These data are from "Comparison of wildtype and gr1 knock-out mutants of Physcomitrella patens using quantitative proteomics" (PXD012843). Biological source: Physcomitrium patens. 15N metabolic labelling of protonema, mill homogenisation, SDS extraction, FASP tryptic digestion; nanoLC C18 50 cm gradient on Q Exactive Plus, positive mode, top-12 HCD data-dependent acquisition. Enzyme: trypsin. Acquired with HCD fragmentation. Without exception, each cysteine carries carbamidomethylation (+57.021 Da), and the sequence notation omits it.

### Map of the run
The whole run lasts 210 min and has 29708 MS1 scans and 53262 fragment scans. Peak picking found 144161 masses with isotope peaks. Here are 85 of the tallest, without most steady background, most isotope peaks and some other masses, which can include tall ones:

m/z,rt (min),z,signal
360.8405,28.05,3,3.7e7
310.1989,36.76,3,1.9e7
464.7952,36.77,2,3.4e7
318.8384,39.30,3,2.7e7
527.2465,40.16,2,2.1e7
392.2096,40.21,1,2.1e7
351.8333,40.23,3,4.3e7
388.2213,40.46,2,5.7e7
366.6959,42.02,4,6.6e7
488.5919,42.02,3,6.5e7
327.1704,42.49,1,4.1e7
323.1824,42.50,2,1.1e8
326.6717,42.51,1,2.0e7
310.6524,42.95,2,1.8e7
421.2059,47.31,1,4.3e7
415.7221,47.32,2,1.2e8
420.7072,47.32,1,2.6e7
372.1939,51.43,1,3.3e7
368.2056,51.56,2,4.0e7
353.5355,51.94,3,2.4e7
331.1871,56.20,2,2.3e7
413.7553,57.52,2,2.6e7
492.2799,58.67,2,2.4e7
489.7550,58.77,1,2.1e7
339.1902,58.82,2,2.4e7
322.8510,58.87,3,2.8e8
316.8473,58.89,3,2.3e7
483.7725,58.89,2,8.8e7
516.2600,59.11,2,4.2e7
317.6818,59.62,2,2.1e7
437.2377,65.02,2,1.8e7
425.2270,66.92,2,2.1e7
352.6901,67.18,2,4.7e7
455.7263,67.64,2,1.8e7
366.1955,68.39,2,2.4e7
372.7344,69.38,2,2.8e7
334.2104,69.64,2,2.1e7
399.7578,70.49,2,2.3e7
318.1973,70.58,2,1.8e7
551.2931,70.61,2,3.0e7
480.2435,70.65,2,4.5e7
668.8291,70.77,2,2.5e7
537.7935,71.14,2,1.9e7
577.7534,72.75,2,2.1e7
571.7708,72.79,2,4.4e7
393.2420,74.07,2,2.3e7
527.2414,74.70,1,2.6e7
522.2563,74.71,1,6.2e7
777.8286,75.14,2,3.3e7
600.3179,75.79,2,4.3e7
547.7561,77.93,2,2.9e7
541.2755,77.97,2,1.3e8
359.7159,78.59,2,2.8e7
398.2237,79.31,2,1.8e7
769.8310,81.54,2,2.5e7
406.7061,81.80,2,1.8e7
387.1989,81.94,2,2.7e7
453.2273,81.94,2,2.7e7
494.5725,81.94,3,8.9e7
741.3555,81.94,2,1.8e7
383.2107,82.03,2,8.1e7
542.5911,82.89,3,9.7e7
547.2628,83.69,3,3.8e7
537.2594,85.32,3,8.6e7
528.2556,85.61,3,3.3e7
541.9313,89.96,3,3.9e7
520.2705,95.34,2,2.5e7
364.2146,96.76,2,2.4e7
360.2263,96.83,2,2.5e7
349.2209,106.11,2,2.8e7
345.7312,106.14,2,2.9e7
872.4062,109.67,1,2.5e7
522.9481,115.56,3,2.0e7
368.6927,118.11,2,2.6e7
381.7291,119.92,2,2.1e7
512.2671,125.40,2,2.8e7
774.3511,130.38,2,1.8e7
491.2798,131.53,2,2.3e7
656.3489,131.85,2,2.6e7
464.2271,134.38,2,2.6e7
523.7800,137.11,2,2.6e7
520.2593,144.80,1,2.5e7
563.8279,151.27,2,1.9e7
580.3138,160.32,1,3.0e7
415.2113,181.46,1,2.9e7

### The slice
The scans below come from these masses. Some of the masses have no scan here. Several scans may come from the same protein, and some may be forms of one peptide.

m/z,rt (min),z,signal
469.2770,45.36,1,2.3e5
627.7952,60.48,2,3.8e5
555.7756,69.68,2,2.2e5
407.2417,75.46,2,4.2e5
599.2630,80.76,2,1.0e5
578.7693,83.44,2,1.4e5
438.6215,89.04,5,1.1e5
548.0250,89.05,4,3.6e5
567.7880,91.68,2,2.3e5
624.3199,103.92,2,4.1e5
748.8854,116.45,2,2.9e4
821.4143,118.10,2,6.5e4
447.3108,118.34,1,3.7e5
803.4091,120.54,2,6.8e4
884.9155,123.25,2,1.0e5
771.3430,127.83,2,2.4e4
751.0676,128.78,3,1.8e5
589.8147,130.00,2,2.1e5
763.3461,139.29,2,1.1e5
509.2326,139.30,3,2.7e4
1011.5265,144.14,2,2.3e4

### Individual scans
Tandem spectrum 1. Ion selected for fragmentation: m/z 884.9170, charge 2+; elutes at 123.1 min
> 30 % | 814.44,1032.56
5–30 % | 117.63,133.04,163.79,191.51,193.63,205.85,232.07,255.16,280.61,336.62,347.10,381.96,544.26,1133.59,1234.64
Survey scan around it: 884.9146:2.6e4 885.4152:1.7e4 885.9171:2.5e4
Interpretation: STCADTTFAPGEGVSLR
Match confidence: 90%
Protein: Outer envelope pore protein 24, chloroplastic (LOC112286975, A9SX44)
Annotated peaks: 133.04 [imm. C(cam)], 232.07 [internal CA], 347.10 [internal CAD], 814.44 [y8], 1032.56 [y10], 1133.59 [y11], 1234.64 [y12]

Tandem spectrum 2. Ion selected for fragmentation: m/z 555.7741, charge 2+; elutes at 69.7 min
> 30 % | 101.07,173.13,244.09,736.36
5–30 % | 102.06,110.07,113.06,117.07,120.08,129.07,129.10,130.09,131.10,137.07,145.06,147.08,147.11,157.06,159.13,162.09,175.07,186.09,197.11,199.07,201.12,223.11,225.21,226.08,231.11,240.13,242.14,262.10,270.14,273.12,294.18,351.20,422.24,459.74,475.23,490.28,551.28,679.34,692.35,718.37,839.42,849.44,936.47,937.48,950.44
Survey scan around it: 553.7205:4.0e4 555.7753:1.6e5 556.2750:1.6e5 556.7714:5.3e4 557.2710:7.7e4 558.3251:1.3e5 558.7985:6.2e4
Interpretation: SSSLGQEAGFK
Match confidence: 99%
Protein: leucine--tRNA ligase (LOC112283068, A0A7I4BX43)
Annotated peaks: 101.07 [imm. Q], 102.06 [imm. E], 120.08 [imm. F], 129.07 [internal AG], 129.10 [y1-H2O], 130.09 [y1-NH3], 147.08 [a2], 147.11 [y1], 157.06 [b2-H2O], 173.13 [internal SL-CO], 175.07 [b2], 186.09 [internal GQ], 201.12 [internal SL], 244.09 [b3-H2O], 262.10 [b3], 294.18 [y2], 351.20 [y3], 422.24 [y4], 459.74 [y9-H2O^2+], 551.28 [y5], 679.34 [y6], 736.36 [y7], 849.44 [y8], 936.47 [y9], 937.48 [y9 isotope]
Further peaks fit a co-eluting peptide: SGQFSDTLEK [z=2] - 145.06 [b2], 273.12 [b3], 490.28 [y4], 692.35 [y6], 839.42 [y7]

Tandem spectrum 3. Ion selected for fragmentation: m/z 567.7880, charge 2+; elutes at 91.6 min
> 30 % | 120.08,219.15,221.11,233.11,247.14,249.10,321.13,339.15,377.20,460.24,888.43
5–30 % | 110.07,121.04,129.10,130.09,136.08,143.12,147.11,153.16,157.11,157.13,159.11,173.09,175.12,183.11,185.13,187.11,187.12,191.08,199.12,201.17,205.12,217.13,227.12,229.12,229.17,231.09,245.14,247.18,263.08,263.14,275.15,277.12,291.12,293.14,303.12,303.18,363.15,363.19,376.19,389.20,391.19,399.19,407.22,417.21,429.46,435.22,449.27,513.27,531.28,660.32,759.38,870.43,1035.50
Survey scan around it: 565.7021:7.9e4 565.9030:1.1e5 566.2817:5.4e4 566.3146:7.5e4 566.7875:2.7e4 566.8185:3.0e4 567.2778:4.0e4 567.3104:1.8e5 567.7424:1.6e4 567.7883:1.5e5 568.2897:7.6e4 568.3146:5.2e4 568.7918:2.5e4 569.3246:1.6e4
Interpretation: VFEVEAPSEK
Match confidence: 99%
Protein: leucine--tRNA ligase (LOC112283068, A0A7I4BX43)
Annotated peaks: 120.08 [imm. F], 129.10 [y1-H2O], 130.09 [y1-NH3], 147.11 [y1], 219.15 [a2], 247.14 [b2], 363.19 [y3], 376.19 [b3], 460.24 [y4], 513.27 [y5-H2O], 531.28 [y5], 660.32 [y6], 759.38 [y7], 870.43 [y8-H2O], 888.43 [y8], 1035.50 [y9]

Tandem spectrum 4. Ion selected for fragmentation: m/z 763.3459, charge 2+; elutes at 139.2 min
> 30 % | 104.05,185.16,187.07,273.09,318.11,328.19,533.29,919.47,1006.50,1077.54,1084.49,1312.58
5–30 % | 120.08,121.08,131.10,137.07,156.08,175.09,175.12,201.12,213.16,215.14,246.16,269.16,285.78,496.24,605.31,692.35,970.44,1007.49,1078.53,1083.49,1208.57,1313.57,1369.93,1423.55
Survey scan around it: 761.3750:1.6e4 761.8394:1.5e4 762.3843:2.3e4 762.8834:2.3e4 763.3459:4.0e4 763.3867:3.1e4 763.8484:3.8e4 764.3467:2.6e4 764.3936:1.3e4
Interpretation: DAMMASGVASEVMAR
Match confidence: 99%
Protein: FAS1 domain-containing protein (LOC112278159, A0A2K1IBX3)
Annotated peaks: 104.05 [imm. M], 175.12 [y1], 187.07 [b2], 246.16 [y2], 318.11 [b3], 605.31 [y5], 692.35 [y6], 919.47 [y9], 1006.50 [y10], 1077.54 [y11], 1208.57 [y12]

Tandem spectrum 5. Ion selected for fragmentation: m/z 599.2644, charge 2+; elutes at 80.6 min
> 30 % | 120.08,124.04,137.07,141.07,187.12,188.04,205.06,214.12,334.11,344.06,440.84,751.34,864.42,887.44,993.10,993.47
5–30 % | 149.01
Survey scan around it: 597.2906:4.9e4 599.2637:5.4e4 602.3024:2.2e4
Interpretation: GM[+15.9949]ELFNDEAR
Match confidence: 90%
Protein: leucine--tRNA ligase (LOC112283068, A0A7I4BX43)
Annotated peaks: 120.08 [imm. F], 141.07 [b2-CH4SO], 205.06 [b2], 334.11 [b3], 751.34 [y6], 864.42 [y7]

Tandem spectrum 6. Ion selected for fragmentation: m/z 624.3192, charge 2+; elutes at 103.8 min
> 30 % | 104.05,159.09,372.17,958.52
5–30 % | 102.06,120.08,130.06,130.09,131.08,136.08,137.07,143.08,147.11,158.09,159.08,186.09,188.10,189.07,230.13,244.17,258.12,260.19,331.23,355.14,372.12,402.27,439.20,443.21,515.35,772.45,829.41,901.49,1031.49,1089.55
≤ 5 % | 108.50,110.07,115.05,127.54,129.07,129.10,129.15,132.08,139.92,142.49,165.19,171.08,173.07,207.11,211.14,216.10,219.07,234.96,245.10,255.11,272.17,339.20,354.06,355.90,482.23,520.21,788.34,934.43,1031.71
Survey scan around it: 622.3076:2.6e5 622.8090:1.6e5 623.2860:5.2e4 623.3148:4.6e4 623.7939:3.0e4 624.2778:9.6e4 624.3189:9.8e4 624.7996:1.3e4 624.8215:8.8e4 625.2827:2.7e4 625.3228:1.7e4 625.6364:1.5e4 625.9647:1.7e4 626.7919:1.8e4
Interpretation: SAMGEEQIAALK
Match confidence: 99%
Protein: Eukaryotic translation initiation factor 5A (LOC112290626, A9T3D3)
Annotated peaks: 102.06 [imm. E], 104.05 [imm. M], 129.10 [y1-H2O], 130.09 [y1-NH3], 131.08 [a2], 147.11 [y1], 159.08 [b2], 260.19 [y2], 331.23 [y3], 402.27 [y4], 515.35 [y5], 772.45 [y7], 901.49 [y8], 958.52 [y9], 1089.55 [y10]

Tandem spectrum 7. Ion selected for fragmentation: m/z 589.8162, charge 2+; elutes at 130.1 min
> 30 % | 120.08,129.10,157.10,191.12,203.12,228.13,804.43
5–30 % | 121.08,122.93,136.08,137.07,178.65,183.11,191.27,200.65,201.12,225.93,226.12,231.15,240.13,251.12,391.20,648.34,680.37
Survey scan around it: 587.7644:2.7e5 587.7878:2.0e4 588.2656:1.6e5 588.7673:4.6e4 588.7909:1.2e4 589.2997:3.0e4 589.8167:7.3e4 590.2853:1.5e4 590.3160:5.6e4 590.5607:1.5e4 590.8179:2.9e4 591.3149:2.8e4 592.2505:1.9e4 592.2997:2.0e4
Interpretation: GVAFGVEKPGAF
Match confidence: 85%
Protein: Outer envelope pore protein 24, chloroplastic (LOC112286975, A9SX44)
Annotated peaks: 120.08 [imm. F], 129.10 [a2], 157.10 [b2], 226.12 [internal PGA], 228.13 [b3], 391.20 [y4], 648.34 [y6], 804.43 [y8]

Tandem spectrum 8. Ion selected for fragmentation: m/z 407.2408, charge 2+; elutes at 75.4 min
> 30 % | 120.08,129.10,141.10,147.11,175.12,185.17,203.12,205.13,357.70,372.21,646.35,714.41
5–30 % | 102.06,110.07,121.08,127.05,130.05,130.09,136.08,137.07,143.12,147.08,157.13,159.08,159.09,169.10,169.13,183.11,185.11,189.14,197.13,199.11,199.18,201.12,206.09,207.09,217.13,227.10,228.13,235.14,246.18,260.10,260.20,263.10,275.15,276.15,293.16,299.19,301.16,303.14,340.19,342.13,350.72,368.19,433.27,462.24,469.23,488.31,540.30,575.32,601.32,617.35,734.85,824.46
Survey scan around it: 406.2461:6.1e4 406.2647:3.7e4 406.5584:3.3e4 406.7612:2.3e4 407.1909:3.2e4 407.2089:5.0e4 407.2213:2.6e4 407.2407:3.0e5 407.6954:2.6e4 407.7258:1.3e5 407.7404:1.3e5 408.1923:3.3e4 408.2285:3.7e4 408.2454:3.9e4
Interpretation: VPEIEVK
Match confidence: 85%
Protein: ENTH domain-containing protein (LOC112287766, A0A7I4A3X9)
Annotated peaks: 102.06 [imm. E], 129.10 [y1-H2O], 130.09 [y1-NH3], 147.11 [y1], 169.13 [a2], 197.13 [b2], 246.18 [y2], 340.19 [internal PEI], 357.70 [y6^2+], 469.23 [internal PEIE], 488.31 [y4], 617.35 [y5], 714.41 [y6]

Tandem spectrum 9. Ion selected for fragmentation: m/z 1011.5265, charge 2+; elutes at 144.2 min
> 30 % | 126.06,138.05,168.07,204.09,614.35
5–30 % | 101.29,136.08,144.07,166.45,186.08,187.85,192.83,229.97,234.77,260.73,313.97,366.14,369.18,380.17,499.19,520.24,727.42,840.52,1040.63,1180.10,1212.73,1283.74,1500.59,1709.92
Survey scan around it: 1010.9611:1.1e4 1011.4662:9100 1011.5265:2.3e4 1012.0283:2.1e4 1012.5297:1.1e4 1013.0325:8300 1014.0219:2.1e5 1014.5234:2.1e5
Interpretation: YDSSANTATATVIIPVGDVK
Match confidence: 90%
Protein: Outer envelope pore protein 24, chloroplastic (LOC112286975, A9SX44)
Annotated peaks: 136.08 [imm. Y], 369.18 [internal PVGD], 614.35 [y6], 727.42 [y7], 840.52 [y8], 1040.63 [y10], 1212.73 [y12], 1283.74 [y13]

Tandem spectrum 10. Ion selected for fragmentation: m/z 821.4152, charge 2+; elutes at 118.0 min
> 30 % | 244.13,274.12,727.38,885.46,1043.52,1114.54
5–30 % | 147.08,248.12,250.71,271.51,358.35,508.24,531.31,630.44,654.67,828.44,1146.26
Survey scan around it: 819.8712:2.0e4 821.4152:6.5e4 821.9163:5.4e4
Interpretation: DVIAEASAGTPGGGGLGGR
Match confidence: 60%
Protein: K Homology domain-containing protein (LOC112284352, A0A2K1KBD4), if the peptide is right
Annotated peaks: 727.38 [y9], 828.44 [y10], 885.46 [y11], 1043.52 [y13]

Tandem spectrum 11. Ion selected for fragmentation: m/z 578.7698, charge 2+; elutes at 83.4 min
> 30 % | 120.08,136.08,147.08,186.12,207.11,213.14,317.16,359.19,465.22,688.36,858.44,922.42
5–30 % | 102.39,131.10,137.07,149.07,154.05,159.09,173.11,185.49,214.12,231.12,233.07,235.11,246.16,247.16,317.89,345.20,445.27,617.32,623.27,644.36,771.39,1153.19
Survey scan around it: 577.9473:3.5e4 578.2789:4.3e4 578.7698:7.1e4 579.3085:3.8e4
Interpretation: SFSM[+15.9949]AELEAR
Match confidence: 90%
Protein: Clp R domain-containing protein (LOC112294945, A0A2K1J1L4)
Annotated peaks: 120.08 [imm. F], 207.11 [a2], 235.11 [b2], 246.16 [y2], 617.32 [y5], 688.36 [y6], 922.42 [y8]

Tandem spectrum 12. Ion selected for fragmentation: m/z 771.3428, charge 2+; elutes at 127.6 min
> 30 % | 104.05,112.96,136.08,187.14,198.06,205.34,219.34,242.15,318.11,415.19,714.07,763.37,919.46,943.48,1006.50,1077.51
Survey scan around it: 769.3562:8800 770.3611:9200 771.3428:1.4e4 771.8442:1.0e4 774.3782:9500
Compared with scan 4, the neutral mass is about 15.99 Da heavier. Recurring here: scan 4's b3, y9 and y10.
Interpretation: DAMM[+15.9949]ASGVASEVMAR
Match confidence: 90%
Protein: FAS1 domain-containing protein (LOC112278159, A0A2K1IBX3)
Annotated peaks: 104.05 [imm. M], 318.11 [b3], 763.37 [y7], 919.46 [y9], 1006.50 [y10]

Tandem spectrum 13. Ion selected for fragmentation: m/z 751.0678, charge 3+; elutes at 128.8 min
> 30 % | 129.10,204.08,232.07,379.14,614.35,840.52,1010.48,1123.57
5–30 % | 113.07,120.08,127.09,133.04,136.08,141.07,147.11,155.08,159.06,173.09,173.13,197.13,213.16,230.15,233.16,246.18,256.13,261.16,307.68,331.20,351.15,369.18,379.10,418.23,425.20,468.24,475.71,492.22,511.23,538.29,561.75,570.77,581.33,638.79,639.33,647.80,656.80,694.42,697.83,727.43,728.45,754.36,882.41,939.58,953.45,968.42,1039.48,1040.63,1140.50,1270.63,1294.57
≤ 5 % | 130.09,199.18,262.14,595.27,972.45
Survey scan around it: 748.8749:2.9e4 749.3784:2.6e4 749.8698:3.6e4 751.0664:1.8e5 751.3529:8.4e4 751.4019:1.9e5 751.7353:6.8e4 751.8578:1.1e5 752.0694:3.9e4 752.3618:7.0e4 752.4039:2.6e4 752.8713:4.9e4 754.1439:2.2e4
Compared with scan 9, the neutral mass is about 229.14 Da heavier. The peaks in common include scan 9's y6, y7, y8 and y10.
Interpretation: TKYDSSANTATATVIIPVGDVK
Match confidence: 99%
Protein: Outer envelope pore protein 24, chloroplastic (LOC112286975, A9SX44)
Annotated peaks: 129.10 [y1-H2O], 130.09 [y1-NH3], 136.08 [imm. Y], 147.11 [y1], 230.15 [b2], 246.18 [y2], 307.68 [y6^2+], 369.18 [internal PVGD], 418.23 [y4], 468.24 [internal PVGDV], 475.71 [b9-H2O^2+], 511.23 [b10-H2O^2+], 561.75 [b11-H2O^2+], 570.77 [b11^2+], 595.27 [b5], 614.35 [y6], 647.80 [b13-H2O^2+], 656.80 [b13^2+], 697.83 [b14-NH3^2+], 727.43 [y7], 754.36 [b15-NH3^2+], 840.52 [y8], 939.58 [y9], 968.42 [b9], 1039.48 [b10], 1040.63 [y10], 1140.50 [b11], 1294.57 [b13-H2O]
Further peaks fit a co-eluting peptide: CAFLGAQDTLYDK [z=2] - 232.07 [b2], 262.14 [y2], 379.14 [b3], 425.20 [y3], 538.29 [y4], 639.33 [y5], 882.41 [y7], 953.45 [y8], 1270.63 [y11]

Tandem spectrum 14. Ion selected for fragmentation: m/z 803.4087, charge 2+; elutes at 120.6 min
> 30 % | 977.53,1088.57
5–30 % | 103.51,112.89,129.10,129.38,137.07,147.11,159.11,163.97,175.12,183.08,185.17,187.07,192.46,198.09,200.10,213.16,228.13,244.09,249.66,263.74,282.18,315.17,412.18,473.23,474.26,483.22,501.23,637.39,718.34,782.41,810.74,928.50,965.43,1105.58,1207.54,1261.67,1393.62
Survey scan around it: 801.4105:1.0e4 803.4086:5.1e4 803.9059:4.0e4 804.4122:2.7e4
Interpretation: ASGEGVQPQDYTLIK
Match confidence: 90%
Protein: leucine--tRNA ligase (LOC112283068, A0A7I4BX43)
Annotated peaks: 129.10 [y1-H2O], 147.11 [y1], 187.07 [internal GE], 198.09 [b3-H2O], 228.13 [internal VQ], 244.09 [internal QD], 473.23 [a6], 483.22 [b6-H2O], 501.23 [b6], 637.39 [y5], 718.34 [internal PQDYTL], 977.53 [y8], 1088.57 [y9-NH3], 1105.58 [y9], 1261.67 [y11]
Further peaks fit a co-eluting peptide: VISVNQDNFDAEVR [z=2] - 175.12 [y1], 213.16 [b2], 474.26 [y4], 965.43 [y8], 1207.54 [y10], 1393.62 [y12]

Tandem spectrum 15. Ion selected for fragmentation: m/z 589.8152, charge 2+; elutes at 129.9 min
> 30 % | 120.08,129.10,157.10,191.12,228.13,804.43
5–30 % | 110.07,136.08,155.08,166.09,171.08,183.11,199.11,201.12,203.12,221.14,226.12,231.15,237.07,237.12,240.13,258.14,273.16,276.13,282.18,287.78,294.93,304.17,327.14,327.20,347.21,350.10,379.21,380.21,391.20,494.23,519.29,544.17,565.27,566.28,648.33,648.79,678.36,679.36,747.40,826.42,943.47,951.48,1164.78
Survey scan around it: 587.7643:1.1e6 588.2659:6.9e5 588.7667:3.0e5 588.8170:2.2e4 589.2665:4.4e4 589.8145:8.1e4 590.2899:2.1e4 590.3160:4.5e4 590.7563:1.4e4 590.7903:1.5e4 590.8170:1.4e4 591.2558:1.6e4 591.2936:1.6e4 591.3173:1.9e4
The same precursor as scan 7 and at about the same time. The peaks in common include scan 7's b2, b3, y4, y6 and y8.
Interpretation: GVAFGVEKPGAF
Match confidence: 99%
Protein: Outer envelope pore protein 24, chloroplastic (LOC112286975, A9SX44)
Annotated peaks: 120.08 [imm. F], 129.10 [a2], 155.08 [internal PG], 157.10 [b2], 166.09 [y1], 226.12 [internal PGA], 228.13 [b3], 237.12 [y2], 240.13 [internal EK-H2O], 258.14 [internal EK], 276.13 [y3-H2O], 304.17 [internal FGV], 391.20 [y4], 519.29 [y5], 648.33 [y6], 747.40 [y7], 804.43 [y8], 951.48 [y9]

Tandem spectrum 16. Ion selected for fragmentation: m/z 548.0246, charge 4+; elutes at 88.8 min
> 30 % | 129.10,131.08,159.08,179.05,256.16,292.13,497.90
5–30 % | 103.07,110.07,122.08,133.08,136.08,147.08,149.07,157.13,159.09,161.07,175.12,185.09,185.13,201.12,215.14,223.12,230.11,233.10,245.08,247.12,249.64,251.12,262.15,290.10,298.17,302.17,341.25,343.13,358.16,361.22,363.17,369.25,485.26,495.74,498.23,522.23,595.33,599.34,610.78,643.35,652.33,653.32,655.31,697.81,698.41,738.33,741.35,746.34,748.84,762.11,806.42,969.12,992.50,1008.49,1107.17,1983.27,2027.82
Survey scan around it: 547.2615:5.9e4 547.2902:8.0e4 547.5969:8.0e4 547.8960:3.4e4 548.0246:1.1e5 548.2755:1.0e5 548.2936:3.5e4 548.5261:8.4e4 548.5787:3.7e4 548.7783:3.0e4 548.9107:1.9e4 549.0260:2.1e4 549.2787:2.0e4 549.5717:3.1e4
Interpretation: KLEDIVPSSHNCDVPHVSR
Match confidence: 99%
Protein: Eukaryotic translation initiation factor 5A (LOC112290626, A9T3D3)
Annotated peaks: 110.07 [imm. H], 175.12 [y1], 249.64 [y4^2+], 262.15 [y2], 298.17 [y5^2+], 361.22 [y3], 485.26 [b9^2+], 497.90 [y13^3+], 595.33 [y5], 599.34 [b5], 610.78 [y10^2+], 697.81 [y12^2+], 698.41 [b6], 746.34 [y13^2+]

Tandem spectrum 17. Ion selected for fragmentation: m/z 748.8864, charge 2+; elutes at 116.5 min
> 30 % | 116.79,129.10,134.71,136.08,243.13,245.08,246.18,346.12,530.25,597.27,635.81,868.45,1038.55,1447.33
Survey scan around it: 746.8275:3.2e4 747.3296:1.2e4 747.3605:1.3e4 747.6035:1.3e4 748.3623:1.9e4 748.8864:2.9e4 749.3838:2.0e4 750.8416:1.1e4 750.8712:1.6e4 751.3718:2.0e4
Interpretation: DETLAVGEHALDVK
Match confidence: 90%
Protein: leucine--tRNA ligase (LOC112283068, A0A7I4BX43)
Annotated peaks: 129.10 [y1-H2O], 245.08 [b2], 246.18 [y2], 346.12 [b3], 530.25 [b5], 868.45 [y8], 1038.55 [y10]

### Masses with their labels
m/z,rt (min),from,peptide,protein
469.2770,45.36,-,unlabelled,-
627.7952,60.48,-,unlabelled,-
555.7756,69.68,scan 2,SSSLGQEAGFK,leucine--tRNA ligase (A0A7I4BX43)
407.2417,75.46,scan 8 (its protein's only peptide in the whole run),VPEIEVK,ENTH domain-containing protein (A0A7I4A3X9) (rests on one peptide)
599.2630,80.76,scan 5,GM[+15.9949]ELFNDEAR,leucine--tRNA ligase (A0A7I4BX43)
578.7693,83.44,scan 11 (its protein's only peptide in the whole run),SFSM[+15.9949]AELEAR,Clp R domain-containing protein (A0A2K1J1L4) (rests on one peptide)
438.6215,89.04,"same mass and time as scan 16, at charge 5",KLEDIVPSSHNCDVPHVSR,Eukaryotic translation initiation factor 5A (A9T3D3)
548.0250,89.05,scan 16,KLEDIVPSSHNCDVPHVSR,Eukaryotic translation initiation factor 5A (A9T3D3)
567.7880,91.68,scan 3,VFEVEAPSEK,leucine--tRNA ligase (A0A7I4BX43)
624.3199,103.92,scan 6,SAMGEEQIAALK,Eukaryotic translation initiation factor 5A (A9T3D3)
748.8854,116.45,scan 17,DETLAVGEHALDVK,leucine--tRNA ligase (A0A7I4BX43)
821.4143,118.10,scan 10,DVIAEASAGTPGGGGLGGR (uncertain),"K Homology domain-containing protein (A0A2K1KBD4), if the peptide is right"
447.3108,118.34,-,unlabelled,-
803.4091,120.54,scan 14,ASGEGVQPQDYTLIK,leucine--tRNA ligase (A0A7I4BX43)
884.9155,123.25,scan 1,STCADTTFAPGEGVSLR,"Outer envelope pore protein 24, chloroplastic (A9SX44)"
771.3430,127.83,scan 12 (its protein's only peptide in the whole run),DAMM[+15.9949]ASGVASEVMAR,FAS1 domain-containing protein (A0A2K1IBX3) (rests on one peptide)
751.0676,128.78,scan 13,TKYDSSANTATATVIIPVGDVK,"Outer envelope pore protein 24, chloroplastic (A9SX44)"
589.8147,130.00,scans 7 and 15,GVAFGVEKPGAF,"Outer envelope pore protein 24, chloroplastic (A9SX44)"
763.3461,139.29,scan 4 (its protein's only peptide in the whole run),DAMMASGVASEVMAR,FAS1 domain-containing protein (A0A2K1IBX3) (rests on one peptide)
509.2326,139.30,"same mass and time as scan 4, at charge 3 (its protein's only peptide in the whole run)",DAMMASGVASEVMAR,FAS1 domain-containing protein (A0A2K1IBX3) (rests on one peptide)
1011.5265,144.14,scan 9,YDSSANTATATVIIPVGDVK,"Outer envelope pore protein 24, chloroplastic (A9SX44)"

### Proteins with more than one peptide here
- Scans 1, 7, 9, 13 and 15: 4 peptides of Outer envelope pore protein 24, chloroplastic (LOC112286975, A9SX44). These scans cover residues 8-29 and 32-60 of its 214 residues.
- Scans 2, 3, 5, 14 and 17: 5 peptides of leucine--tRNA ligase (LOC112283068, A0A7I4BX43). These scans cover residues 70-79, 304-318, 599-608, 1029-1039 and 1054-1067 of its 1141 residues.
- Scans 6 and 16: 2 peptides of Eukaryotic translation initiation factor 5A (LOC112290626, A9T3D3). These scans cover residues 70-88 and 143-154 of its 161 residues.